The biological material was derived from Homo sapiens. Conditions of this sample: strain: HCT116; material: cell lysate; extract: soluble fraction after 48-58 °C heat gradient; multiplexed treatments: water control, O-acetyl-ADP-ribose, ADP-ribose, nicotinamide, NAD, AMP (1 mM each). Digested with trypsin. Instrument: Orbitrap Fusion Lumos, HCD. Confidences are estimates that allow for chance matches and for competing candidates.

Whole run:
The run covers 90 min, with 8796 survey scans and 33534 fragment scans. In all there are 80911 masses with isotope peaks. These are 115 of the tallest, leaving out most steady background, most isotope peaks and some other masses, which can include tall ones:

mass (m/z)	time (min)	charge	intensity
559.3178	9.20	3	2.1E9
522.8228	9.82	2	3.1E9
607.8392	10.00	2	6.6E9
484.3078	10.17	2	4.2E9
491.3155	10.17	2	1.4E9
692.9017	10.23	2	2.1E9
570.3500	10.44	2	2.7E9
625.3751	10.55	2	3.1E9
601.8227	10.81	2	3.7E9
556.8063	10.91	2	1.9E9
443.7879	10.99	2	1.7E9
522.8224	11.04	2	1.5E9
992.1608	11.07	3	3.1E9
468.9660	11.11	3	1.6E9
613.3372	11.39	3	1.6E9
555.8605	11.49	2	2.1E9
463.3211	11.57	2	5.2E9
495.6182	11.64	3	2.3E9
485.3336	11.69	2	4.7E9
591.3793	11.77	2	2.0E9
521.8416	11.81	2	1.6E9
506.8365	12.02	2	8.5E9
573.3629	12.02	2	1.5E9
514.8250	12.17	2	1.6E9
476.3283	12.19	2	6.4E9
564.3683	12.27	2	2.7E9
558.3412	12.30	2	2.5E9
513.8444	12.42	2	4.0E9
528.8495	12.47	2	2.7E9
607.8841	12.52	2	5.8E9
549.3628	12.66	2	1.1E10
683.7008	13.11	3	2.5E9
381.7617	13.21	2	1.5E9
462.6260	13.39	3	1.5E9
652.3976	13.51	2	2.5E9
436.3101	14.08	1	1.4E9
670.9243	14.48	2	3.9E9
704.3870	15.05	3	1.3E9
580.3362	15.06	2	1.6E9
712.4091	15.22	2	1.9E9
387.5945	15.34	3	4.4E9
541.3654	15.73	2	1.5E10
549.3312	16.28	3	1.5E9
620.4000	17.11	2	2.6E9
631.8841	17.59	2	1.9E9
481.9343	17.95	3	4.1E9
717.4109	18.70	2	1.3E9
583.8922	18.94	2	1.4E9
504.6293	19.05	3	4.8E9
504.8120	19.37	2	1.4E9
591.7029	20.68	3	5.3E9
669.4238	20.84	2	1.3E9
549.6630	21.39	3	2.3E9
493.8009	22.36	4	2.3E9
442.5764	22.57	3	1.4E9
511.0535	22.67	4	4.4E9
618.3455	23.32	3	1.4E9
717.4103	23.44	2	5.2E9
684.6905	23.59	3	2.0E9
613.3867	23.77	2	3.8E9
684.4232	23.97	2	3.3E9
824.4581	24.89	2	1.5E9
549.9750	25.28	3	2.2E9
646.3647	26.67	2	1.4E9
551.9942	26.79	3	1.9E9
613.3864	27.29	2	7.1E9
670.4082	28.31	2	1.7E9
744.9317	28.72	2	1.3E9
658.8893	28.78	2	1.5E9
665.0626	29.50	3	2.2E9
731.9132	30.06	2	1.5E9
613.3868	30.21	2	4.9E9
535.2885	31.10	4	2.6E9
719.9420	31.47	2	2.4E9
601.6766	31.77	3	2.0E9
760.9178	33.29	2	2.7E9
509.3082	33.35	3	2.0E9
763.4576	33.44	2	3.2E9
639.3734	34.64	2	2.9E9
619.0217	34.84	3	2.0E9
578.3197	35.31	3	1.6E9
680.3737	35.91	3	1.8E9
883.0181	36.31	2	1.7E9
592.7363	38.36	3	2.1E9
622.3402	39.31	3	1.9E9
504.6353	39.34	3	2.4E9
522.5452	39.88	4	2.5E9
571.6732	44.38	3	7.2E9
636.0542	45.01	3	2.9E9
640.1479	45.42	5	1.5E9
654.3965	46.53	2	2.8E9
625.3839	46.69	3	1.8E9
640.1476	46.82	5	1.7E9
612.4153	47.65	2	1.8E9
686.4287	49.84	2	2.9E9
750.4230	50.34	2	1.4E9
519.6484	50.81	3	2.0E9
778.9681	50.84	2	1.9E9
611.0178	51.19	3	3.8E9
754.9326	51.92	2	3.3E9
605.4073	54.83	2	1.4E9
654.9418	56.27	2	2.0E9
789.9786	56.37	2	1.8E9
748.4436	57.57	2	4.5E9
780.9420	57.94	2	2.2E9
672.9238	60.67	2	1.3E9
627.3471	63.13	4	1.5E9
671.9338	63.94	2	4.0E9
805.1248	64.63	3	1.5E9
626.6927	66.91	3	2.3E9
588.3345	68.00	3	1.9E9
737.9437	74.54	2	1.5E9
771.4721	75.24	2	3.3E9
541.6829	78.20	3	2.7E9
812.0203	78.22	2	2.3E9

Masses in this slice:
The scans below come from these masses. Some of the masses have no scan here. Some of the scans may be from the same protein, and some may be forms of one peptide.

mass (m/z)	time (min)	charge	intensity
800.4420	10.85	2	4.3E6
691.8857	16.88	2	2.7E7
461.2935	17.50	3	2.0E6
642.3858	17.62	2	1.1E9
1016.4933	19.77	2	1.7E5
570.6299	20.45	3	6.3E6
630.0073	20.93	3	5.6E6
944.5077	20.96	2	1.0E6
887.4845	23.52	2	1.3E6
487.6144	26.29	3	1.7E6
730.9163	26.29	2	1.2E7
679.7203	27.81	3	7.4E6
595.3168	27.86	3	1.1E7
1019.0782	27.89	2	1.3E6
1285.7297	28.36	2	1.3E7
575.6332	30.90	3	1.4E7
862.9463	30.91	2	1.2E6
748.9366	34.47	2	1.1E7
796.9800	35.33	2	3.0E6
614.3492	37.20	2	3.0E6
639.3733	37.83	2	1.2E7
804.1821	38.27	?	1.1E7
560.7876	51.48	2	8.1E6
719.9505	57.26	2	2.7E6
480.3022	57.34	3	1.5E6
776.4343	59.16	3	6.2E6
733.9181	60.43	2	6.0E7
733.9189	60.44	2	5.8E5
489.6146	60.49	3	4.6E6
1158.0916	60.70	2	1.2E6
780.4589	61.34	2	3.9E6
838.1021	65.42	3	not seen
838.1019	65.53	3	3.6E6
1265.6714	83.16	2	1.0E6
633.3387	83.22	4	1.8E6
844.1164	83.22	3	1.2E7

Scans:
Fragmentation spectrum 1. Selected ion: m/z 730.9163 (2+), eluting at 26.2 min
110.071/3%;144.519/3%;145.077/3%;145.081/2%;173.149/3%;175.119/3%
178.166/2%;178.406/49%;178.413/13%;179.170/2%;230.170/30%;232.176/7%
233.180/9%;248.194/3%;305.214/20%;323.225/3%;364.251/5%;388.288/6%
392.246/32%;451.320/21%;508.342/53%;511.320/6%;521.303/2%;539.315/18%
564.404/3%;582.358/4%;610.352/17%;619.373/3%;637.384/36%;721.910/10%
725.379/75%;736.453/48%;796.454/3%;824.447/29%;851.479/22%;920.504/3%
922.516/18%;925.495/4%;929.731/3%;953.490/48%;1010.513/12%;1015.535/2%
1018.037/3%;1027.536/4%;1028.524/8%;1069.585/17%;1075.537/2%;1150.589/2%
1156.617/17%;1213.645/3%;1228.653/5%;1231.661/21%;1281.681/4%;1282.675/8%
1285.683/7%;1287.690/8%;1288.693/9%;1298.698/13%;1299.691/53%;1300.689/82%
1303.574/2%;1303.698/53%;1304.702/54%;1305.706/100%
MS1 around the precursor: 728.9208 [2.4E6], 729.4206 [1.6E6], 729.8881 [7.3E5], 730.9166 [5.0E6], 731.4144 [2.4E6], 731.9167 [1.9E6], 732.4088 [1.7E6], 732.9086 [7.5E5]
Assignment: [TMTpro]-SFADVEGK[TMTpro], 99%
From: tRNA (32-2'-O)-methyltransferase regulator THADA (THADA, Q6YHU6)
Ion assignments:
m/z 305.214: cleaved tag
m/z 364.251: a1
m/z 392.246: b1
m/z 451.320: y1
m/z 508.342: y2
m/z 511.320: a2
m/z 521.303: b2-H2O
m/z 539.315: b2
m/z 582.358: a3
m/z 610.352: b3
m/z 619.373: y3-H2O
m/z 637.384: y3
m/z 721.910: parent-H2O^2
m/z 725.379: b4
m/z 736.453: y4
m/z 796.454: a5
m/z 824.447: b5
m/z 851.479: y5
m/z 922.516: y6
m/z 925.495: a6
m/z 953.490: b6
m/z 1010.513: b7
m/z 1069.585: y7

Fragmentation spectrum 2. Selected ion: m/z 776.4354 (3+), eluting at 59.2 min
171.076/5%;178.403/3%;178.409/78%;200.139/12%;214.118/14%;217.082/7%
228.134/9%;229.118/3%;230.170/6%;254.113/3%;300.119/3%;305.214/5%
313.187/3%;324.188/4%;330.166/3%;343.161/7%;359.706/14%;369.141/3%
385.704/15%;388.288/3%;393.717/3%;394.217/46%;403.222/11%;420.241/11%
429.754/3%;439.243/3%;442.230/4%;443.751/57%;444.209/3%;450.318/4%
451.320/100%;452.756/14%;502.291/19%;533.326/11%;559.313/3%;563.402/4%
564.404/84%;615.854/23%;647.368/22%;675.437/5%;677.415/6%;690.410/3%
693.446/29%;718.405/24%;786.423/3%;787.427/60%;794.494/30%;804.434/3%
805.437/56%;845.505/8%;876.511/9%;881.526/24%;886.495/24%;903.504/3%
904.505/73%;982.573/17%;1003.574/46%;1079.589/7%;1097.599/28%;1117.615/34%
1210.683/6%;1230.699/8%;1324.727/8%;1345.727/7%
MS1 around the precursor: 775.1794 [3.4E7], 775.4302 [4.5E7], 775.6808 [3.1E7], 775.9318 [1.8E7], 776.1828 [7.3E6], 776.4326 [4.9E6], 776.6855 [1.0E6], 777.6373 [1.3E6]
Assignment: [TMTpro]-DLNASVVNIDTSTEIK[TMTpro], 99%
From: tRNA (32-2'-O)-methyltransferase regulator THADA (THADA, Q6YHU6)
Ion assignments:
m/z 200.139: LN-CO internal
m/z 214.118: VN internal
m/z 217.082: DT internal
m/z 228.134: LN internal
m/z 229.118: ID internal
m/z 305.214: cleaved tag
m/z 313.187: VVN internal
m/z 330.166: IDT internal
m/z 343.161: NID internal
m/z 420.241: b1
m/z 442.230: VNID internal
m/z 444.209: NIDT internal
m/z 451.320: y1
m/z 533.326: b2
m/z 564.404: y2
m/z 647.368: b3
m/z 675.437: y3-H2O
m/z 690.410: a4
m/z 693.446: y3
m/z 718.405: b4
m/z 787.427: b5-H2O
m/z 794.494: y4
m/z 805.437: b5
m/z 876.511: a6
m/z 881.526: y5
m/z 886.495: b6-H2O
m/z 904.505: b6
m/z 982.573: y6
m/z 1003.574: b7
m/z 1079.589: y7-H2O
m/z 1097.599: y7
m/z 1117.615: b8
m/z 1210.683: y8
m/z 1230.699: b9
m/z 1324.727: y9
m/z 1345.727: b10

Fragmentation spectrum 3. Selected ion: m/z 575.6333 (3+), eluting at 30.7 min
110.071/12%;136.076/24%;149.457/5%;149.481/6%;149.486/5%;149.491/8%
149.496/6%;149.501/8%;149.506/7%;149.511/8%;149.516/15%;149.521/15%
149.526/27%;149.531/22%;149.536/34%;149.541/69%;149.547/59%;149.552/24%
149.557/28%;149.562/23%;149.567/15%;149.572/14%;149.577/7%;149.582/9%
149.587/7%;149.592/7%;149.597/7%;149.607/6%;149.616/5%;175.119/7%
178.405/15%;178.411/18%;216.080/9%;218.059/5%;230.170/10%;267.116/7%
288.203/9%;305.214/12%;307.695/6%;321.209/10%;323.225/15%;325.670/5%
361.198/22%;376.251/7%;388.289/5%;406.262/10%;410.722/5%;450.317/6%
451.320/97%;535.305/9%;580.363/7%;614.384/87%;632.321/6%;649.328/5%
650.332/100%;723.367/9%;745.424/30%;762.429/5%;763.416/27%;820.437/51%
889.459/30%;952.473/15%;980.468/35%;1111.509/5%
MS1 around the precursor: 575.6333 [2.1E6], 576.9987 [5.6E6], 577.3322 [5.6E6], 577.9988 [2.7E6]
Assignment: [TMTpro]-TEDLGC[Carbamidomethyl]MYK[TMTpro], 99%
From: Cullin-3 (CUL3, Q13618)
Ion assignments:
m/z 136.076: Y immonium
m/z 218.059: GC[Carbamidomethyl] internal
m/z 305.214: cleaved tag
m/z 307.695: y2^2
m/z 406.262: b1
m/z 451.320: y1
m/z 535.305: b2
m/z 614.384: y2
m/z 632.321: b3-H2O
m/z 650.332: b3
m/z 745.424: y3
m/z 763.416: b4
m/z 820.437: b5
m/z 952.473: a6
m/z 980.468: b6
m/z 1111.509: b7

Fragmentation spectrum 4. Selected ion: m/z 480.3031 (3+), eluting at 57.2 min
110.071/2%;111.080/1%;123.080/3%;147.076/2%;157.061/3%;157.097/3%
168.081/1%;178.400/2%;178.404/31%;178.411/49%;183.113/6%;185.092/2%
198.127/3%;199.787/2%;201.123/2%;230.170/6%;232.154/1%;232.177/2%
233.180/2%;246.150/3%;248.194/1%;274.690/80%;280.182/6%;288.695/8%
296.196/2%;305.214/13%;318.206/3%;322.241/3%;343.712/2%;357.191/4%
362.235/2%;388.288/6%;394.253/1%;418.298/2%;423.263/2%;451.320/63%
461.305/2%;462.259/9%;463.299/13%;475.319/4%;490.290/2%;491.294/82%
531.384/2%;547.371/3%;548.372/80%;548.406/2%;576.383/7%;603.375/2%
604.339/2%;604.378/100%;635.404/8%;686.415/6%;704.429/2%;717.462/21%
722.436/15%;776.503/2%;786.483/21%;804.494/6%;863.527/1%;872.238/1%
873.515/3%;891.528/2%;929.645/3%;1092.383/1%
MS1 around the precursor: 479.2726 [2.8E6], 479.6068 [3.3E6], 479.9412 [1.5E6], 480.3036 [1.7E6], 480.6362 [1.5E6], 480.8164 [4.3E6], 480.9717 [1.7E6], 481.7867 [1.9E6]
Assignment: [TMTpro]-WLLSSPK[TMTpro], 99%
From: Integrator complex assembly factor BRAT1 (BRAT1, Q6PJG6)
Ion assignments:
m/z 157.097: SP-CO internal
m/z 183.113: LS-H2O internal
m/z 185.092: SP internal
m/z 201.123: LS internal
m/z 274.690: y2^2
m/z 305.214: cleaved tag
m/z 318.206: y3^2
m/z 451.320: y1
m/z 463.299: a1
m/z 491.294: b1
m/z 548.372: y2
m/z 576.383: a2
m/z 604.378: b2
m/z 635.404: y3
m/z 704.429: y4-H2O
m/z 717.462: b3
m/z 722.436: y4
m/z 776.503: a4
m/z 786.483: b4-H2O
m/z 804.494: b4
m/z 863.527: a5
m/z 873.515: b5-H2O
m/z 891.528: b5

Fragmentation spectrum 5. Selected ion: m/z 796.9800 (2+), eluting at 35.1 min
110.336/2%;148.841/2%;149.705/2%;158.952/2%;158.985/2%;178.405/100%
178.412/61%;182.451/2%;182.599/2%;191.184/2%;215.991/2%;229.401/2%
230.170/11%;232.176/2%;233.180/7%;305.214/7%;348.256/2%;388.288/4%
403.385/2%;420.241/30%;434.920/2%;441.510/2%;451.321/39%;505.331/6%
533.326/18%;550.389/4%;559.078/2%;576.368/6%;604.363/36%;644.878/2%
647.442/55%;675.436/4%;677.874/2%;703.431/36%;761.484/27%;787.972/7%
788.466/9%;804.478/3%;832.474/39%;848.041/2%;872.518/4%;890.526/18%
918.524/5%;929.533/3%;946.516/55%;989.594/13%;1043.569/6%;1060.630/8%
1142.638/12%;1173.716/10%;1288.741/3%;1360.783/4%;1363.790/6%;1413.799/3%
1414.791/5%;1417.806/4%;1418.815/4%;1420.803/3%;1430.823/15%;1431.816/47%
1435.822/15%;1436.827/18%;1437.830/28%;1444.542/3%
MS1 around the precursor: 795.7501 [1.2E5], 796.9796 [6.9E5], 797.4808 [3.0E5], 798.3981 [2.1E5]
Assignment: [TMTpro]-DLAVENPVK[TMTpro], 99%
From: Mitochondrial chaperone BCS1 (BCS1L, Q9Y276)
Ion assignments:
m/z 305.214: cleaved tag
m/z 420.241: b1
m/z 451.321: y1
m/z 505.331: a2
m/z 533.326: b2
m/z 550.389: y2
m/z 576.368: a3
m/z 604.363: b3
m/z 647.442: y3
m/z 675.436: a4
m/z 703.431: b4
m/z 761.484: y4
m/z 787.972: parent-H2O^2
m/z 788.466: parent-NH3^2
m/z 804.478: a5
m/z 832.474: b5
m/z 872.518: y5-H2O
m/z 890.526: y5
m/z 918.524: a6
m/z 946.516: b6
m/z 989.594: y6
m/z 1043.569: b7
m/z 1060.630: y7
m/z 1142.638: b8
m/z 1173.716: y8

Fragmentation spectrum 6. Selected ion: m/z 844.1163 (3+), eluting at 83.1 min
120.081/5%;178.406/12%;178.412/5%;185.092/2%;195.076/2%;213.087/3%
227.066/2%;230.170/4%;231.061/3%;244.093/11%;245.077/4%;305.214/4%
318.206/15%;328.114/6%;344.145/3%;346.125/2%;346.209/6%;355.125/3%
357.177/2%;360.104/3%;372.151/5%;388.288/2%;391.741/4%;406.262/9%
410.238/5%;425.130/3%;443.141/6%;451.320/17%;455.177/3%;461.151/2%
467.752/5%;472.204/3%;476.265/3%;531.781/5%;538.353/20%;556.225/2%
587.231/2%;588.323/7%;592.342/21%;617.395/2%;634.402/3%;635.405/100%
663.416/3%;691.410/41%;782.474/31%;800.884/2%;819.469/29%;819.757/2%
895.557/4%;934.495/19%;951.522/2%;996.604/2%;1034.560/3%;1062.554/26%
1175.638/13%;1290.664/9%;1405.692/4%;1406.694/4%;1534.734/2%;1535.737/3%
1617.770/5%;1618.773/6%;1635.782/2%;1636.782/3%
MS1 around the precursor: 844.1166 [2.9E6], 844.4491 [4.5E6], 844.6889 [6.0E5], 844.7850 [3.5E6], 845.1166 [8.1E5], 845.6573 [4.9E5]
Assignment: [TMTpro]-TWVQDQLDDETLFPSK[TMTpro], 99%
From: MOB kinase activator 1A (MOB1A, Q9H8S9) (or a close relative)
Ion assignments:
m/z 120.081: F immonium
m/z 185.092: PS internal
m/z 227.066: DE-H2O internal
m/z 231.061: DD internal
m/z 244.093: QD internal
m/z 245.077: DE internal
m/z 305.214: cleaved tag
m/z 318.206: y3^2
m/z 328.114: DET-H2O internal
m/z 344.145: LDD internal
m/z 346.125: DET internal
m/z 357.177: DQL internal
m/z 360.104: DDE internal
m/z 372.151: QDQ internal
m/z 391.741: y4^2
m/z 406.262: b1
m/z 451.320: y1
m/z 461.151: DDET internal
m/z 472.204: DQLD internal
m/z 538.353: y2
m/z 592.342: b2
m/z 617.395: y3-H2O
m/z 635.405: y3
m/z 663.416: a3
m/z 691.410: b3
m/z 782.474: y4
m/z 819.469: b4
m/z 895.557: y5
m/z 934.495: b5
m/z 996.604: y6
m/z 1034.560: a6
m/z 1062.554: b6
m/z 1175.638: b7
m/z 1290.664: b8
m/z 1405.692: b9
m/z 1406.694: b9 M+1
m/z 1534.734: b10
m/z 1535.737: b10 M+1
m/z 1617.770: b11-H2O
m/z 1618.773: b11-H2O M+1
m/z 1635.782: b11
m/z 1636.782: b11 M+1

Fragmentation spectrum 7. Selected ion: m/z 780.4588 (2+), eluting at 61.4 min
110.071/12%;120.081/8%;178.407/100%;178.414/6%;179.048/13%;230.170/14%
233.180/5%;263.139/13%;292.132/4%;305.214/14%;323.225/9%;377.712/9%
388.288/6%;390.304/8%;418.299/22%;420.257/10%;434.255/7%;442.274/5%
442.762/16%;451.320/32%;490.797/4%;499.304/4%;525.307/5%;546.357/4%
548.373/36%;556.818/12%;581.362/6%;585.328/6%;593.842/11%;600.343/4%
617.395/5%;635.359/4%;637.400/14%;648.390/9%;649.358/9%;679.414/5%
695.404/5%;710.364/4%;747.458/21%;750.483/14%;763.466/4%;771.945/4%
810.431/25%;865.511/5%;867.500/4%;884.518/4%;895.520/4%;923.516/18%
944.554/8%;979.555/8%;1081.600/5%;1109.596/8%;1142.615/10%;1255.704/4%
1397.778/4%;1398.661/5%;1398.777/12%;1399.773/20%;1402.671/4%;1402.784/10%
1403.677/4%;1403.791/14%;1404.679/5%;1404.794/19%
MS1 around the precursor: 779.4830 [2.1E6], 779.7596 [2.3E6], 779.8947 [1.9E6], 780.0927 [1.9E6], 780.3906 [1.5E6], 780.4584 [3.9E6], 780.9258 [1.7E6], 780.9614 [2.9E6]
Assignment: [TMTpro]-LYNDLWK[TMTpro], 99%
From: Conserved oligomeric Golgi complex subunit 5 (COG5, Q9UP83)
Ion assignments:
m/z 305.214: cleaved tag
m/z 390.304: a1
m/z 418.299: b1
m/z 451.320: y1
m/z 581.362: b2
m/z 637.400: y2
m/z 695.404: b3
m/z 750.483: y3
m/z 771.945: parent-NH3^2
m/z 810.431: b4
m/z 865.511: y4
m/z 895.520: a5
m/z 923.516: b5
m/z 979.555: y5
m/z 1081.600: a6
m/z 1109.596: b6
m/z 1142.615: y6

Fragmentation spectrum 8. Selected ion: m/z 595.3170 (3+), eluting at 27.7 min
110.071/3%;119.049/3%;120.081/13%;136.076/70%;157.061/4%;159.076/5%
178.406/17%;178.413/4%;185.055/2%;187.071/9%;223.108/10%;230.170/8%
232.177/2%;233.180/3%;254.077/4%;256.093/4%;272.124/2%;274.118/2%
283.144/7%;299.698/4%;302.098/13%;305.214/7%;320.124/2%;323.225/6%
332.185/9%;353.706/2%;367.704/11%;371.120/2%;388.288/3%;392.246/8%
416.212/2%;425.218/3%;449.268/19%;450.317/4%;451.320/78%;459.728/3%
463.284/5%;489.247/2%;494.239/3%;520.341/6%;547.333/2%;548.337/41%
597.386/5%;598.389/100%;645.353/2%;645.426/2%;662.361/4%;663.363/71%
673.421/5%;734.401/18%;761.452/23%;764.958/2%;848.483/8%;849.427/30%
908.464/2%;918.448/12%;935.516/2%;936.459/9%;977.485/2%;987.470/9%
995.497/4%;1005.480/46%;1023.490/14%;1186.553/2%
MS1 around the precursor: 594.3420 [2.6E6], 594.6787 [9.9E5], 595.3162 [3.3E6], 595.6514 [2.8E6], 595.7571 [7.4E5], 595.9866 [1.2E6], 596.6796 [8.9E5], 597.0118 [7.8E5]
Assignment: [TMTpro]-SGVDADSSYFK[TMTpro], 99%
From: Dehydrogenase/reductase SDR family member 7 (DHRS7, Q9Y394)
Ion assignments:
m/z 120.081: F immonium
m/z 136.076: Y immonium
m/z 159.076: DA-CO internal
m/z 187.071: DA internal
m/z 272.124: GVD internal
m/z 299.698: y2^2
m/z 302.098: DAD internal
m/z 305.214: cleaved tag
m/z 392.246: b1
m/z 449.268: b2
m/z 451.320: y1
m/z 520.341: a3
m/z 548.337: b3
m/z 598.389: y2
m/z 645.353: b4-H2O
m/z 663.363: b4
m/z 734.401: b5
m/z 761.452: y3
m/z 848.483: y4
m/z 849.427: b6
m/z 908.464: a7
m/z 918.448: b7-H2O
m/z 935.516: y5
m/z 936.459: b7
m/z 995.497: a8
m/z 1005.480: b8-H2O
m/z 1023.490: b8
m/z 1186.553: b9

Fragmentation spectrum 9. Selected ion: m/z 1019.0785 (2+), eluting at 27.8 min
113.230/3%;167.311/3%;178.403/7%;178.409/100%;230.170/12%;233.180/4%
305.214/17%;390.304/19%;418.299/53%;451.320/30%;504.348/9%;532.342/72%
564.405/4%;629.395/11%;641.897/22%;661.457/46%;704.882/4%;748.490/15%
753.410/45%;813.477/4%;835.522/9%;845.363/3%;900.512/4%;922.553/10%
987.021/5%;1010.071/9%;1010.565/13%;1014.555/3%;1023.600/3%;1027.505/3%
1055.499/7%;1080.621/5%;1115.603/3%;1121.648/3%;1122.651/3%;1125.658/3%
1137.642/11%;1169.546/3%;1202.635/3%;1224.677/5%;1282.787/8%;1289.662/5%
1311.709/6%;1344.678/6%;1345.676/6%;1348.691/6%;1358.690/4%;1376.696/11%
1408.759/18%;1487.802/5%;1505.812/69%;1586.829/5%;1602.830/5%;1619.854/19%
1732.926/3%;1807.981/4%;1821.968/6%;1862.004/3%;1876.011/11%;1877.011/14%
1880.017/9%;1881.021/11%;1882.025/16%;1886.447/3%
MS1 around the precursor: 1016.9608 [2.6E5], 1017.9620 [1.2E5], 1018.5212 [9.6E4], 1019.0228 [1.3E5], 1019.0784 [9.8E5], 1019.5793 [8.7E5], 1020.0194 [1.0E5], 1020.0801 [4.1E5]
Assignment: [TMTpro]-INPPSSGGTSSSPIK[TMTpro], 99%
From: POU domain, class 2, transcription factor 1 (POU2F1, P14859)
Ion assignments:
m/z 305.214: cleaved tag
m/z 390.304: a1
m/z 418.299: b1
m/z 451.320: y1
m/z 504.348: a2
m/z 532.342: b2
m/z 564.405: y2
m/z 629.395: b3
m/z 661.457: y3
m/z 704.882: y12^2
m/z 748.490: y4
m/z 753.410: y13^2
m/z 813.477: b5
m/z 835.522: y5
m/z 900.512: b6
m/z 922.553: y6
m/z 1010.071: parent-H2O^2
m/z 1010.565: parent-NH3^2
m/z 1014.555: b8
m/z 1023.600: y7
m/z 1080.621: y8
m/z 1115.603: b9
m/z 1137.642: y9
m/z 1202.635: b10
m/z 1224.677: y10
m/z 1289.662: b11
m/z 1311.709: y11
m/z 1358.690: b12-H2O
m/z 1376.696: b12
m/z 1408.759: y12
m/z 1487.802: y13-H2O
m/z 1505.812: y13
m/z 1586.829: b14
m/z 1602.830: y14-NH3
m/z 1619.854: y14

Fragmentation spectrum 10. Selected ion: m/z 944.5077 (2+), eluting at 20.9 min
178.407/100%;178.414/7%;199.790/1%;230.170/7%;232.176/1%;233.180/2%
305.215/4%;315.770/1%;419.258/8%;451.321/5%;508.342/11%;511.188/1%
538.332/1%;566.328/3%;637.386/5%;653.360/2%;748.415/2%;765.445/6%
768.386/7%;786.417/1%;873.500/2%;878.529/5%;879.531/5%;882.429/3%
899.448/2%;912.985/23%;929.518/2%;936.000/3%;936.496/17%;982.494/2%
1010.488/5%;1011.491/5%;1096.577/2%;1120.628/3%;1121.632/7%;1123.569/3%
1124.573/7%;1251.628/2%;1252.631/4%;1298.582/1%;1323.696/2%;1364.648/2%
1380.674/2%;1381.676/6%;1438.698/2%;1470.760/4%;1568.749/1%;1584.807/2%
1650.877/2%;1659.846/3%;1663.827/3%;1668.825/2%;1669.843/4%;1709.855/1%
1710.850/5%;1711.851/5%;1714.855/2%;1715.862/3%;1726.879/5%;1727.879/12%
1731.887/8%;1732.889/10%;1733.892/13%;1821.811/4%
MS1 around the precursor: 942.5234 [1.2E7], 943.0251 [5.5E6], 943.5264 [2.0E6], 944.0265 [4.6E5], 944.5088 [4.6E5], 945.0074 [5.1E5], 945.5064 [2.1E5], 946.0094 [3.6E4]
Assignment: [TMTpro]-NFSDNQLQEGK[TMTpro], 99%
From: Transgelin-2 (TAGLN2, P37802)
Ion assignments:
m/z 305.215: cleaved tag
m/z 419.258: b1
m/z 451.321: y1
m/z 508.342: y2
m/z 538.332: a2
m/z 566.328: b2
m/z 637.386: y3
m/z 653.360: b3
m/z 748.415: y4-NH3
m/z 765.445: y4
m/z 768.386: b4
m/z 878.529: y5
m/z 879.531: y5 M+1
m/z 882.429: b5
m/z 936.000: parent-NH3^2
m/z 982.494: a6
m/z 1010.488: b6
m/z 1011.491: b6 M+1
m/z 1120.628: y7
m/z 1123.569: b7
m/z 1251.628: b8
m/z 1380.674: b9

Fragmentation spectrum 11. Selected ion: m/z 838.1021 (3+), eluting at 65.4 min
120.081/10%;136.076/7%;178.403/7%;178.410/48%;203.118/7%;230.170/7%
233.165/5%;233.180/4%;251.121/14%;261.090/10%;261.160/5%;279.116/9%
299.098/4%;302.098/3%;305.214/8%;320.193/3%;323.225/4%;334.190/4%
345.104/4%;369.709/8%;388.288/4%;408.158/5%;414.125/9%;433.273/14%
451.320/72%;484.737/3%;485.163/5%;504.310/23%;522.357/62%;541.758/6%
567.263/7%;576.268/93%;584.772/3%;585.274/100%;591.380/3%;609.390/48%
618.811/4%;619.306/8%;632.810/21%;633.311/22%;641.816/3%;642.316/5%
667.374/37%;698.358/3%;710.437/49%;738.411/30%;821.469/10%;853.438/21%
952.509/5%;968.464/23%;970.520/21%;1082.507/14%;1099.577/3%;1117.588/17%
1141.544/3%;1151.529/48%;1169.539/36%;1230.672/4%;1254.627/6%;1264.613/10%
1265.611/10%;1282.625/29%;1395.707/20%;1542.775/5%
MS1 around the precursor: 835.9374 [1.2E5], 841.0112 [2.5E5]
Assignment: [TMTpro]-QAYADDNSLLFMETSAK[TMTpro], 99%
From: Ras-related protein Rab-5C (RAB5C, P51148) (or a close relative)
Ion assignments:
m/z 120.081: F immonium
m/z 136.076: Y immonium
m/z 233.165: LF-CO internal
m/z 251.121: FM-CO internal
m/z 261.090: ME internal
m/z 261.160: LF internal
m/z 279.116: FM internal
m/z 302.098: ADD internal
m/z 305.214: cleaved tag
m/z 345.104: DDN internal
m/z 408.158: FME internal
m/z 433.273: b1
m/z 451.320: y1
m/z 504.310: b2
m/z 522.357: y2
m/z 591.380: y3-H2O
m/z 609.390: y3
m/z 667.374: b3
m/z 710.437: y4
m/z 738.411: b4
m/z 821.469: y5-H2O
m/z 853.438: b5
m/z 952.509: y6-H2O
m/z 968.464: b6
m/z 970.520: y6
m/z 1082.507: b7
m/z 1099.577: y7-H2O
m/z 1117.588: y7
m/z 1141.544: a8
m/z 1151.529: b8-H2O
m/z 1169.539: b8
m/z 1230.672: y8
m/z 1254.627: a9
m/z 1264.613: b9-H2O
m/z 1265.611: b9-H2O M+1
m/z 1282.625: b9
m/z 1395.707: b10
m/z 1542.775: b11

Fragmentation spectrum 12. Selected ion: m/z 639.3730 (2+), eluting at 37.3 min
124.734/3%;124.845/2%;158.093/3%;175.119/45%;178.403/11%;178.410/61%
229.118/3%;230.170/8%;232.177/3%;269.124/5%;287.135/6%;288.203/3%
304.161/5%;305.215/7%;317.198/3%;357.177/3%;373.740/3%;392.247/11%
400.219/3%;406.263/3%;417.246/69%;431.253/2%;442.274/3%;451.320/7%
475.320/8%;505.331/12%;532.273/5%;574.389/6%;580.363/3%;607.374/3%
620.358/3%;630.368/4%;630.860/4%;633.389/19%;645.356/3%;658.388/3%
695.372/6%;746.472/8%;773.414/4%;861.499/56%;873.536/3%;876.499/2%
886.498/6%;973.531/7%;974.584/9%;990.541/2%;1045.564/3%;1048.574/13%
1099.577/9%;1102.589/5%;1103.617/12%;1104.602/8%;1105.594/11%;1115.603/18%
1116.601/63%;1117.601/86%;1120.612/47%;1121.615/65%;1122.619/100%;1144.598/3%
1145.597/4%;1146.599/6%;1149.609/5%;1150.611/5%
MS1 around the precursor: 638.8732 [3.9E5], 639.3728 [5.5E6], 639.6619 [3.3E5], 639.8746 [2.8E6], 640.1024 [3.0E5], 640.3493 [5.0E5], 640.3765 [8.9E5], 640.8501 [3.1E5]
Assignment: [TMTpro]-SIQLDLER, 99%
From: Inhibitor of nuclear factor kappa-B kinase subunit alpha (CHUK, O15111)
Ion assignments:
m/z 158.093: y1-NH3
m/z 175.119: y1
m/z 287.135: y2-NH3
m/z 304.161: y2
m/z 305.215: cleaved tag
m/z 357.177: QLD internal
m/z 392.247: b1
m/z 400.219: y3-NH3
m/z 417.246: y3
m/z 505.331: b2
m/z 532.273: y4
m/z 630.368: parent-H2O^2
m/z 630.860: parent-NH3^2
m/z 633.389: b3
m/z 645.356: y5
m/z 746.472: b4
m/z 773.414: y6
m/z 861.499: b5
m/z 886.498: y7
m/z 974.584: b6
m/z 1103.617: b7

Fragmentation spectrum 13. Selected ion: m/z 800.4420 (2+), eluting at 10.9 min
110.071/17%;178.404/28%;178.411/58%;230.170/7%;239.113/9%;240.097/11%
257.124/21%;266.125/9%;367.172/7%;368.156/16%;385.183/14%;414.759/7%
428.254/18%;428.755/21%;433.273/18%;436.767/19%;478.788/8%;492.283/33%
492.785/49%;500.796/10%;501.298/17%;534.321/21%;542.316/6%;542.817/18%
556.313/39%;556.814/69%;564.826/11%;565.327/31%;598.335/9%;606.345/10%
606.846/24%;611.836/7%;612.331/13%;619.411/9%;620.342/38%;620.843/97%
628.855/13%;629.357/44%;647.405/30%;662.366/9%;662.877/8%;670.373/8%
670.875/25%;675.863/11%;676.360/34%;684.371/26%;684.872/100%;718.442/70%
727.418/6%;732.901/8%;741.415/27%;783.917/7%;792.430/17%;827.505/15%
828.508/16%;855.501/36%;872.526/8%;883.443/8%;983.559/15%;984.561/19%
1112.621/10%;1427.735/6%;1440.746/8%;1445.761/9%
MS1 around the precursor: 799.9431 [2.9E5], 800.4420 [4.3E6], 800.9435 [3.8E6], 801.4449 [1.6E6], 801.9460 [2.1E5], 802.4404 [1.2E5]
Assignment: [TMTpro]-QTIAHQQQQLT, 99%
From: Poly(U)-binding-splicing factor PUF60 (PUF60, Q9UHX1)
Ion assignments:
m/z 110.071: H immonium
m/z 385.183: QQQ internal
m/z 428.254: b5^2
m/z 433.273: b1
m/z 492.283: b6^2
m/z 534.321: b2
m/z 556.313: b7^2
m/z 619.411: a3
m/z 620.342: b8^2
m/z 647.405: b3
m/z 675.863: b9-NH3^2
m/z 684.371: b9^2
m/z 718.442: b4
m/z 827.505: a5
m/z 828.508: a5 M+1
m/z 855.501: b5
m/z 983.559: b6

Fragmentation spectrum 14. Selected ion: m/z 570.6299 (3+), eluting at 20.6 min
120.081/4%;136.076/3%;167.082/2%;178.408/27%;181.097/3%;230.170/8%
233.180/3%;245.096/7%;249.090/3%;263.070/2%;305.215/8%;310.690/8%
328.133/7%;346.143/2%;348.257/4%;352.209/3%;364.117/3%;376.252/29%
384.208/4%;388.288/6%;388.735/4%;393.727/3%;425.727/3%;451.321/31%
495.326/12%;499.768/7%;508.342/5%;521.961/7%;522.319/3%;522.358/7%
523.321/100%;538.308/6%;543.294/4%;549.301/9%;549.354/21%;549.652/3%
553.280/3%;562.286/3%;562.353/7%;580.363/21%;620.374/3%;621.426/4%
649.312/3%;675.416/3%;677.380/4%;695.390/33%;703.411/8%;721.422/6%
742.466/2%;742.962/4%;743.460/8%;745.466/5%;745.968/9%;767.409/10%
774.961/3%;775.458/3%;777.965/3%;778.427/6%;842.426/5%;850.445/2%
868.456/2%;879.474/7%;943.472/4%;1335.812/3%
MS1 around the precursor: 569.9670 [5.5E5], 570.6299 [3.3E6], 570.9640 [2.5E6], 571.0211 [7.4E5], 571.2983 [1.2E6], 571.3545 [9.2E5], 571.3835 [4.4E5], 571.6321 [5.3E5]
Assignment: [TMTpro]-AFPM[Oxidation]TM[Oxidation]DEK[TMTpro], 99%
From: Cullin-3 (CUL3, Q13618)
Ion assignments:
m/z 120.081: F immonium
m/z 245.096: PM[Oxidation] internal
m/z 249.090: M[Oxidation]T internal
m/z 263.070: M[Oxidation]D internal
m/z 305.215: cleaved tag
m/z 328.133: PM[Oxidation]T-H2O internal
m/z 346.143: PM[Oxidation]T internal
m/z 348.257: a1
m/z 364.117: TM[Oxidation]D internal
m/z 376.252: b1
m/z 451.321: y1
m/z 495.326: a2
m/z 523.321: b2
m/z 549.301: parent-CH4SO^3
m/z 562.353: y2-H2O
m/z 580.363: y2
m/z 620.374: b3
m/z 677.380: y3-H2O
m/z 695.390: y3
m/z 703.411: b4-CH4SO
m/z 767.409: b4
m/z 778.427: y4-CH4SO
m/z 842.426: y4
m/z 850.445: b5-H2O
m/z 868.456: b5
m/z 879.474: y5-CH4SO
m/z 943.472: y5

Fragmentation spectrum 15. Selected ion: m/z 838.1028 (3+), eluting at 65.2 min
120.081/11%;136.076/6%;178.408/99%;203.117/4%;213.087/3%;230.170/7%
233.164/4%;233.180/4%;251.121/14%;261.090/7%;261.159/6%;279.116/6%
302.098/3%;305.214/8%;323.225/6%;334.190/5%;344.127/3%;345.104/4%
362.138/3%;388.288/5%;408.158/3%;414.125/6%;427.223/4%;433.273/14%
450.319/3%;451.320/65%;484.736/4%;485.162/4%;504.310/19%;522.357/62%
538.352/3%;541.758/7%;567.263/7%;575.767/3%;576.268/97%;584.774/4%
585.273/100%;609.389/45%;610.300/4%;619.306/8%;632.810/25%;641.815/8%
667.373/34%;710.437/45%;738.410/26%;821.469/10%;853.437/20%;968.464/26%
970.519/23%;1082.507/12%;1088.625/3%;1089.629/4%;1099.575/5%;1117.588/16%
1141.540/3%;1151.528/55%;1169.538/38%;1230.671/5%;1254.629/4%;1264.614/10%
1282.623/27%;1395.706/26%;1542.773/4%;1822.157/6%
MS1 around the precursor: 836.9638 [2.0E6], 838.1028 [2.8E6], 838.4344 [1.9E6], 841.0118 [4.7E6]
The same precursor as scan 11 and at about the same time. Recurring here: scan 11's b11, y1, y2, y3, y4, y6, y7 and y8.
Assignment: [TMTpro]-QAYADDNSLLFMETSAK[TMTpro], 99%
From: Ras-related protein Rab-5C (RAB5C, P51148) (or a close relative)
Ion assignments:
m/z 120.081: F immonium
m/z 136.076: Y immonium
m/z 233.164: LF-CO internal
m/z 251.121: FM-CO internal
m/z 261.090: ME internal
m/z 261.159: LF internal
m/z 279.116: FM internal
m/z 302.098: ADD internal
m/z 305.214: cleaved tag
m/z 344.127: MET-H2O internal
m/z 345.104: DDN internal
m/z 362.138: MET internal
m/z 408.158: FME internal
m/z 433.273: b1
m/z 451.320: y1
m/z 504.310: b2
m/z 522.357: y2
m/z 609.389: y3
m/z 667.373: b3
m/z 710.437: y4
m/z 738.410: b4
m/z 821.469: y5-H2O
m/z 853.437: b5
m/z 968.464: b6
m/z 970.519: y6
m/z 1082.507: b7
m/z 1099.575: y7-H2O
m/z 1117.588: y7
m/z 1141.540: a8
m/z 1151.528: b8-H2O
m/z 1169.538: b8
m/z 1230.671: y8
m/z 1254.629: a9
m/z 1264.614: b9-H2O
m/z 1282.623: b9
m/z 1395.706: b10
m/z 1542.773: b11

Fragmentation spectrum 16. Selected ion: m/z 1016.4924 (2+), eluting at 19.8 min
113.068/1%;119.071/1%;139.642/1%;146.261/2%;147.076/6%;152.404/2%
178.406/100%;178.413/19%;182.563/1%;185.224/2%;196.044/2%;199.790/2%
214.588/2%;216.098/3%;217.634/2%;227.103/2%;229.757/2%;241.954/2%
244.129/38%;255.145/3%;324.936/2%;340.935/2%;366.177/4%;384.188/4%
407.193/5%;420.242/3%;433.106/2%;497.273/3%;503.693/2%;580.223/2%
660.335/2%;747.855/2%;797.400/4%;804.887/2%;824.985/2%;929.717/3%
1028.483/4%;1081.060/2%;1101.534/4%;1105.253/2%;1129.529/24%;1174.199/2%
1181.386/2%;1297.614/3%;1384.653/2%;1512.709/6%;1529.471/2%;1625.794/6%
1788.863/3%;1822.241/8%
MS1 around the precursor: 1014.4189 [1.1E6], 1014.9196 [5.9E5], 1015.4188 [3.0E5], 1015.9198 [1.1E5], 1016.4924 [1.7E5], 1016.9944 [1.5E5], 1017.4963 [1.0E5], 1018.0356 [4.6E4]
Assignment: [TMTpro]-SGSSSSSSGTPASQLYPQ, 99%
From: Kinesin-like protein KIF3B (KIF3B, O15066)
Ion assignments:
m/z 147.076: y1
m/z 227.103: y2-NH3
m/z 244.129: y2
m/z 384.188: PASQ internal
m/z 407.193: y3
m/z 497.273: PASQL internal
m/z 660.335: PASQLY internal
m/z 797.400: b6
m/z 1028.483: b9
m/z 1101.534: a10
m/z 1129.529: b10
m/z 1297.614: b12
m/z 1384.653: b13
m/z 1512.709: b14
m/z 1625.794: b15
m/z 1788.863: b16

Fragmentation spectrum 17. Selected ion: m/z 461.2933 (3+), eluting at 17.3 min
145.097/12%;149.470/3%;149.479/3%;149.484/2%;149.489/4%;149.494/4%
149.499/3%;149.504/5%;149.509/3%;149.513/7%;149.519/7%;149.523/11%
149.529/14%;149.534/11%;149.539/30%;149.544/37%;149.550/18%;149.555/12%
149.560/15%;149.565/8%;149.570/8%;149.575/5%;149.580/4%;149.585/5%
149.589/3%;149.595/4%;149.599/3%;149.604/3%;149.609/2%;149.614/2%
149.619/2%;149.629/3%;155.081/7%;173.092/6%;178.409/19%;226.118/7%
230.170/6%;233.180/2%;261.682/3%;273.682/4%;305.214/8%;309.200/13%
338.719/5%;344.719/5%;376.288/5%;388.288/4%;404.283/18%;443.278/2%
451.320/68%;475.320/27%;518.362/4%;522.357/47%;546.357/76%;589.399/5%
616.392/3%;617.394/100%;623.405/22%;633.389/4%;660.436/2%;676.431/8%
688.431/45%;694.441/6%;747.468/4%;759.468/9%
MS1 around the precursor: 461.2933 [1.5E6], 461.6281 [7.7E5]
Assignment: [TMTpro]-VAAAAATAK[TMTpro], 99%
From: Poly(U)-binding-splicing factor PUF60 (PUF60, Q9UHX1)
Ion assignments:
m/z 145.097: AT-CO internal
m/z 155.081: AT-H2O internal
m/z 173.092: AT internal
m/z 261.682: y2^2
m/z 305.214: cleaved tag
m/z 338.719: y4-H2O^2
m/z 376.288: a1
m/z 404.283: b1
m/z 451.320: y1
m/z 475.320: b2
m/z 518.362: a3
m/z 522.357: y2
m/z 546.357: b3
m/z 589.399: a4
m/z 617.394: b4
m/z 623.405: y3
m/z 660.436: a5
m/z 676.431: y4-H2O
m/z 688.431: b5
m/z 694.441: y4
m/z 747.468: y5-H2O
m/z 759.468: b6

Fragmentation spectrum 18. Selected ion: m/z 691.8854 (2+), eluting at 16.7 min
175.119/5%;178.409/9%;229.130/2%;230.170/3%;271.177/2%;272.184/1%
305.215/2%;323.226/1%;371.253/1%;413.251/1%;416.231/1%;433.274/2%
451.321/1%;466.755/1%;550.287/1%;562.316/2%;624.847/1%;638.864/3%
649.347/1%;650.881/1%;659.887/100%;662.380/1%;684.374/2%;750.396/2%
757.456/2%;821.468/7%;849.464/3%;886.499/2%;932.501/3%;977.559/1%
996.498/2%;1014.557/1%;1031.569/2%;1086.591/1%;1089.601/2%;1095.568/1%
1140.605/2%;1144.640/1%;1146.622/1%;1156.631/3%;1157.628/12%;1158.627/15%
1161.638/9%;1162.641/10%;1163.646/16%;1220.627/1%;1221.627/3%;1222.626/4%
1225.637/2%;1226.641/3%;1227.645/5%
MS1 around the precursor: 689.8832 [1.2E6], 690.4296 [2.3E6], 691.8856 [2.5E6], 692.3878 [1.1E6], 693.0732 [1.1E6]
Assignment: [TMTpro]-QESTVM[Oxidation]VLR, 90%
From: Poly(U)-binding-splicing factor PUF60 (PUF60, Q9UHX1)
Ion assignments:
m/z 175.119: y1
m/z 271.177: y2-NH3
m/z 305.215: cleaved tag
m/z 433.274: b1
m/z 562.316: b2
m/z 649.347: b3
m/z 659.887: parent-CH4SO^2
m/z 750.396: b4
m/z 757.456: y7-CH4SO
m/z 821.468: a5
m/z 849.464: b5
m/z 886.499: y8-CH4SO
m/z 932.501: b6-CH4SO
m/z 996.498: b6
m/z 1031.569: b7-CH4SO
m/z 1095.568: b7

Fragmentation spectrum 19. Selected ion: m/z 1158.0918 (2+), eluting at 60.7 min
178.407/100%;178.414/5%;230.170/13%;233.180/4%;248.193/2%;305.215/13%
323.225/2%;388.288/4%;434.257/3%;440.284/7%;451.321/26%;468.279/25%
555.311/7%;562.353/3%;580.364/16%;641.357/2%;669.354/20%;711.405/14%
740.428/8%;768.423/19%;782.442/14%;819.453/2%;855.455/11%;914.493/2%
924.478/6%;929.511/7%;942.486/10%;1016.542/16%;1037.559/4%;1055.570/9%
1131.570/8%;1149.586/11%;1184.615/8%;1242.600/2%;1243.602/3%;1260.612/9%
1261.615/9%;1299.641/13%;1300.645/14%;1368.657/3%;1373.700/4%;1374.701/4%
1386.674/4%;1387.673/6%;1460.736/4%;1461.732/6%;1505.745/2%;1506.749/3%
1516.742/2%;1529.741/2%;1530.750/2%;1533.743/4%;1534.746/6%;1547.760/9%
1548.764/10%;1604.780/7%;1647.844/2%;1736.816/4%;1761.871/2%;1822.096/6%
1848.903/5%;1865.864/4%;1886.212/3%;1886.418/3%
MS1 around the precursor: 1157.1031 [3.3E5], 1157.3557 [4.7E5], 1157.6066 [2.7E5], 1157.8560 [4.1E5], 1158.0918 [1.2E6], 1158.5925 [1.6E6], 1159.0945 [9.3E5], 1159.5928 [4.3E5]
Assignment: [TMTpro]-YSNVSSIEDSFAMEK[TMTpro], 99%
From: Zinc finger protein 185 (ZNF185, O15231)
Ion assignments:
m/z 305.215: cleaved tag
m/z 440.284: a1
m/z 451.321: y1
m/z 468.279: b1
m/z 555.311: b2
m/z 562.353: y2-H2O
m/z 580.364: y2
m/z 641.357: a3
m/z 669.354: b3
m/z 711.405: y3
m/z 740.428: a4
m/z 768.423: b4
m/z 782.442: y4
m/z 855.455: b5
m/z 914.493: a6
m/z 924.478: b6-H2O
m/z 929.511: y5
m/z 942.486: b6
m/z 1016.542: y6
m/z 1037.559: b7-H2O
m/z 1055.570: b7
m/z 1131.570: y7
m/z 1149.586: parent-NH3^2
m/z 1184.615: b8
m/z 1242.600: y8-H2O
m/z 1243.602: y8-H2O M+1
m/z 1260.612: y8
m/z 1261.615: y8 M+1
m/z 1299.641: b9
m/z 1300.645: b9 M+1
m/z 1368.657: b10-H2O
m/z 1373.700: y9
m/z 1374.701: y9 M+1
m/z 1386.674: b10
m/z 1387.673: b10 M+1
m/z 1460.736: y10
m/z 1461.732: y10 M+1
m/z 1505.745: a11
m/z 1506.749: a11 M+1
m/z 1529.741: y11-H2O
m/z 1530.750: y11-H2O M+1
m/z 1533.743: b11
m/z 1534.746: b11 M+1
m/z 1547.760: y11
m/z 1548.764: y11 M+1
m/z 1604.780: b12

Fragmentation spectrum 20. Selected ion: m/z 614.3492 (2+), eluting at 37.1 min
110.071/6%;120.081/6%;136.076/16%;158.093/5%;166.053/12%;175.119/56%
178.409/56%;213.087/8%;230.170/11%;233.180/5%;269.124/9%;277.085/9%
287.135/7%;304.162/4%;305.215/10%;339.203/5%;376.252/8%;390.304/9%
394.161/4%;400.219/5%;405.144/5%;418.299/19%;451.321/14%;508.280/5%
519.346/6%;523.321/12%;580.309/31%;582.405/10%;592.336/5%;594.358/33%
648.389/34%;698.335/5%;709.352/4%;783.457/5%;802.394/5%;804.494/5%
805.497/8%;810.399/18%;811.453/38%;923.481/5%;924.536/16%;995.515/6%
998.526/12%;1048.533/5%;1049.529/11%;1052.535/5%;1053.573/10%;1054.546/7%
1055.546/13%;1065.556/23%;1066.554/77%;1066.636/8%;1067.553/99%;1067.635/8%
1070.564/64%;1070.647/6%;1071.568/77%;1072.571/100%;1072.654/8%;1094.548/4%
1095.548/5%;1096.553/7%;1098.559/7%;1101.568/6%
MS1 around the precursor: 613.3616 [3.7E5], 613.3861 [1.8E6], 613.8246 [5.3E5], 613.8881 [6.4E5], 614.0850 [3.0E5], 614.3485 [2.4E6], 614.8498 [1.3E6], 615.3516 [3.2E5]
Assignment: [TMTpro]-ITEYLER, 99%
From: Calpain-7 (CAPN7, Q9Y6W3)
Ion assignments:
m/z 136.076: Y immonium
m/z 158.093: y1-NH3
m/z 175.119: y1
m/z 287.135: y2-NH3
m/z 304.162: y2
m/z 305.215: cleaved tag
m/z 390.304: a1
m/z 394.161: TEY internal
m/z 400.219: y3-NH3
m/z 418.299: b1
m/z 519.346: b2
m/z 580.309: y4
m/z 648.389: b3
m/z 709.352: y5
m/z 783.457: a4
m/z 810.399: y6
m/z 811.453: b4
m/z 924.536: b5
m/z 1053.573: b6

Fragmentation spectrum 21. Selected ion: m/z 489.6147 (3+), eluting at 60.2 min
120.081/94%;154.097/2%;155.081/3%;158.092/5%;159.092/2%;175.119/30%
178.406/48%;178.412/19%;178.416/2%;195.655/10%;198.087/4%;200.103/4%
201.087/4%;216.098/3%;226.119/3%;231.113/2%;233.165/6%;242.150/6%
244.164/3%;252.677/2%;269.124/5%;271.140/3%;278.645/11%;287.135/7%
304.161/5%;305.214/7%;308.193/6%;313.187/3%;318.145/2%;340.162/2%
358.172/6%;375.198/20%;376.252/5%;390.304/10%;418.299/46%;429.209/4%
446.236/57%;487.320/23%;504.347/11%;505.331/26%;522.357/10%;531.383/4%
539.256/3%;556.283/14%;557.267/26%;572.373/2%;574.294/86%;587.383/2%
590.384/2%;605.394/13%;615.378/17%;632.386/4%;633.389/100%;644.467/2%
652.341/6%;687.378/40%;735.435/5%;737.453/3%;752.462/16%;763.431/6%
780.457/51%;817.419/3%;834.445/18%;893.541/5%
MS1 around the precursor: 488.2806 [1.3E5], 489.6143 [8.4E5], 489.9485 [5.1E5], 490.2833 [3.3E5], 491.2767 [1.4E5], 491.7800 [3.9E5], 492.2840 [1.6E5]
Assignment: [TMTpro]-ISQFLQAAER, 99%
From: Transgelin-2 (TAGLN2, P37802)
Ion assignments:
m/z 120.081: F immonium
m/z 158.092: y1-NH3
m/z 175.119: y1
m/z 198.087: SQ-H2O internal
m/z 200.103: QA internal
m/z 201.087: AE internal
m/z 216.098: SQ internal
m/z 242.150: LQ internal
m/z 271.140: QAA internal
m/z 278.645: y5-H2O^2
m/z 287.135: y2-NH3
m/z 304.161: y2
m/z 305.214: cleaved tag
m/z 313.187: LQA internal
m/z 358.172: y3-NH3
m/z 375.198: y3
m/z 390.304: a1
m/z 418.299: b1
m/z 429.209: y4-NH3
m/z 446.236: y4
m/z 487.320: b2-H2O
m/z 505.331: b2
m/z 556.283: y5-H2O
m/z 557.267: y5-NH3
m/z 574.294: y5
m/z 605.394: a3
m/z 615.378: b3-H2O
m/z 633.389: b3
m/z 687.378: y6
m/z 752.462: a4
m/z 763.431: b4-NH3
m/z 780.457: b4
m/z 817.419: y7-NH3
m/z 834.445: y7
m/z 893.541: b5

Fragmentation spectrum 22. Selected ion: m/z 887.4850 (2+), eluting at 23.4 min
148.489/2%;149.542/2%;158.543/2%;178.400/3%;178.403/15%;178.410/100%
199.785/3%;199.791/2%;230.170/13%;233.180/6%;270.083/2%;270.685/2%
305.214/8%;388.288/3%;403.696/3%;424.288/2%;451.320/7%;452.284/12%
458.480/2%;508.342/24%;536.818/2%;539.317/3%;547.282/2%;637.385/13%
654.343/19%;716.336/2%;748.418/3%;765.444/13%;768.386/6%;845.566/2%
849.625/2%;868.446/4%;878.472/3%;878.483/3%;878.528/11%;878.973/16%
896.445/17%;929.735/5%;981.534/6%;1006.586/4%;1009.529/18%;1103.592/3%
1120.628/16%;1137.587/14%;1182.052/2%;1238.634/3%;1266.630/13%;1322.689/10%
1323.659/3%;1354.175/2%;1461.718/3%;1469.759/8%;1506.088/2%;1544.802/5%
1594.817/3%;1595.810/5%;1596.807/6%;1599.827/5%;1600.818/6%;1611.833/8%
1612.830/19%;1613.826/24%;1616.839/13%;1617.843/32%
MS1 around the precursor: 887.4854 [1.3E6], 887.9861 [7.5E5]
Compared with scan 10, the neutral mass is about 114.05 Da lighter. The peaks in common include scan 10's y1, y2, y3, y4, y5 and y7. Shifted by that mass: scan 10's b2 to 452.284 (b1 here), b3 to 539.317 (b2 here), b4 to 654.343 (b3 here), b5 to 768.386 (b4 here), b6 to 896.445 (b5 here).
Assignment: [TMTpro]-FSDNQLQEGK[TMTpro], 99%
From: Transgelin-2 (TAGLN2, P37802)
Ion assignments:
m/z 305.214: cleaved tag
m/z 424.288: a1
m/z 451.320: y1
m/z 452.284: b1
m/z 508.342: y2
m/z 539.317: b2
m/z 637.385: y3
m/z 654.343: b3
m/z 748.418: y4-NH3
m/z 765.444: y4
m/z 768.386: b4
m/z 868.446: a5
m/z 878.483: parent-H2O^2
m/z 878.528: y5
m/z 878.973: parent-NH3^2
m/z 896.445: b5
m/z 981.534: a6
m/z 1006.586: y6
m/z 1009.529: b6
m/z 1120.628: y7
m/z 1137.587: b7
m/z 1238.634: a8
m/z 1266.630: b8
m/z 1322.689: y9
m/z 1323.659: b9

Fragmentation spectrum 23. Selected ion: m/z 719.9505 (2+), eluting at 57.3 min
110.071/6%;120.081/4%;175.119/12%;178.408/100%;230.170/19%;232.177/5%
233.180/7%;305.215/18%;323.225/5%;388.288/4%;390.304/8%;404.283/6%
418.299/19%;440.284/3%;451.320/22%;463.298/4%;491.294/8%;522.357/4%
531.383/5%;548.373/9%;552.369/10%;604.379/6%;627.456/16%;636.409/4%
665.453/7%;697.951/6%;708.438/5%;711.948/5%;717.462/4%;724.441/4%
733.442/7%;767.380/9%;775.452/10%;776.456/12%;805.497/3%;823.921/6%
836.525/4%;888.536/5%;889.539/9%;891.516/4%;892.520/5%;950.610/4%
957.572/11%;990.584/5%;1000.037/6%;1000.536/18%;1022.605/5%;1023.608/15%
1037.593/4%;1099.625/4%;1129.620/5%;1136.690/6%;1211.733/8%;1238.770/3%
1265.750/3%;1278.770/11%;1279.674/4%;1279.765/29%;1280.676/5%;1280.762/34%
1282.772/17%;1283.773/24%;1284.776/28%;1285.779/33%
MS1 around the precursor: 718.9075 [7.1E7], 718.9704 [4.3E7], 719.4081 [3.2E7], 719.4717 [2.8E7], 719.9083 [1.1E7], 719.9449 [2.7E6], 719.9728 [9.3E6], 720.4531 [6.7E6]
Same neutral mass as scan 4, in a different charge state and at about the same time. Shared peaks include scan 4's b1, b2, b3, y1 and y2.
Assignment: [TMTpro]-WLLSSPK[TMTpro], 90%
From: Integrator complex assembly factor BRAT1 (BRAT1, Q6PJG6)
Ion assignments:
m/z 305.215: cleaved tag
m/z 451.320: y1
m/z 463.298: a1
m/z 491.294: b1
m/z 548.373: y2
m/z 604.379: b2
m/z 717.462: b3

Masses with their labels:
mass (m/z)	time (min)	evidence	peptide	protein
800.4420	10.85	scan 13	[TMTpro]-QTIAHQQQQLT	PUF60
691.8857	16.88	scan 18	[TMTpro]-QESTVM[Oxidation]VLR	PUF60
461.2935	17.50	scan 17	[TMTpro]-VAAAAATAK[TMTpro]	PUF60
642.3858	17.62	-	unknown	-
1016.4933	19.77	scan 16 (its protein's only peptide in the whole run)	[TMTpro]-SGSSSSSSGTPASQLYPQ	KIF3B (rests on one peptide)
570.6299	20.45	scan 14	[TMTpro]-AFPM[Oxidation]TM[Oxidation]DEK[TMTpro]	CUL3
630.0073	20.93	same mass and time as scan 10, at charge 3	[TMTpro]-NFSDNQLQEGK[TMTpro]	TAGLN2
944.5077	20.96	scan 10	[TMTpro]-NFSDNQLQEGK[TMTpro]	TAGLN2
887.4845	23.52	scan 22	[TMTpro]-FSDNQLQEGK[TMTpro]	TAGLN2
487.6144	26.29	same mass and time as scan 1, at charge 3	[TMTpro]-SFADVEGK[TMTpro]	THADA
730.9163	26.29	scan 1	[TMTpro]-SFADVEGK[TMTpro]	THADA
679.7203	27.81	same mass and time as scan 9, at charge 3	[TMTpro]-INPPSSGGTSSSPIK[TMTpro]	POU2F1
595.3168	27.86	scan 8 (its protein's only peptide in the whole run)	[TMTpro]-SGVDADSSYFK[TMTpro]	DHRS7 (rests on one peptide)
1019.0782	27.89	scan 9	[TMTpro]-INPPSSGGTSSSPIK[TMTpro]	POU2F1
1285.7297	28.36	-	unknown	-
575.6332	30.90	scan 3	[TMTpro]-TEDLGC[Carbamidomethyl]MYK[TMTpro]	CUL3
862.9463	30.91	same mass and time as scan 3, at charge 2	[TMTpro]-TEDLGC[Carbamidomethyl]MYK[TMTpro]	CUL3
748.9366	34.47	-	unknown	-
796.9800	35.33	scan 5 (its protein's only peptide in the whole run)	[TMTpro]-DLAVENPVK[TMTpro]	BCS1L (rests on one peptide)
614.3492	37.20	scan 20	[TMTpro]-ITEYLER	CAPN7
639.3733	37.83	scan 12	[TMTpro]-SIQLDLER	CHUK
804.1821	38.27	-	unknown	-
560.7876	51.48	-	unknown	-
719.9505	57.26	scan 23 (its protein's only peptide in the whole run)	[TMTpro]-WLLSSPK[TMTpro]	BRAT1 (rests on one peptide)
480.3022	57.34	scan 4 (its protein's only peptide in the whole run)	[TMTpro]-WLLSSPK[TMTpro]	BRAT1 (rests on one peptide)
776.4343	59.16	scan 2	[TMTpro]-DLNASVVNIDTSTEIK[TMTpro]	THADA
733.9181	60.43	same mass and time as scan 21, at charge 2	[TMTpro]-ISQFLQAAER	TAGLN2
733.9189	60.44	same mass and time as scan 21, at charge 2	[TMTpro]-ISQFLQAAER	TAGLN2
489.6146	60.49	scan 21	[TMTpro]-ISQFLQAAER	TAGLN2
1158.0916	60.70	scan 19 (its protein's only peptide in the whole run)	[TMTpro]-YSNVSSIEDSFAMEK[TMTpro]	ZNF185 (rests on one peptide)
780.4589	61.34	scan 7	[TMTpro]-LYNDLWK[TMTpro]	COG5
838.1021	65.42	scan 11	[TMTpro]-QAYADDNSLLFMETSAK[TMTpro]	RAB5C (or a close relative)
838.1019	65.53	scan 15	[TMTpro]-QAYADDNSLLFMETSAK[TMTpro]	RAB5C (or a close relative)
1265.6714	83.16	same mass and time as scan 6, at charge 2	[TMTpro]-TWVQDQLDDETLFPSK[TMTpro]	MOB1A (or a close relative)
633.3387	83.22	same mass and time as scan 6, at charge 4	[TMTpro]-TWVQDQLDDETLFPSK[TMTpro]	MOB1A (or a close relative)
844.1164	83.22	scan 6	[TMTpro]-TWVQDQLDDETLFPSK[TMTpro]	MOB1A (or a close relative)

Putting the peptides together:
- Scans 1 and 2: 2 peptides of tRNA (32-2'-O)-methyltransferase regulator THADA (THADA, Q6YHU6). These scans cover residues 26-33 and 1020-1035 of its 1953 residues.
- Scans 3 and 14: 2 peptides of Cullin-3 (CUL3, Q13618). These scans cover residues 20-28 and 293-301 of its 768 residues.
- Scans 10, 21 and 22: 3 peptides of Transgelin-2 (TAGLN2, P37802). These scans cover residues 93-102 and 161-171 of its 199 residues.
- Scans 13, 17 and 18: 3 peptides of Poly(U)-binding-splicing factor PUF60 (PUF60, Q9UHX1). These scans cover residues 86-96, 324-332 and 459-467 of its 559 residues.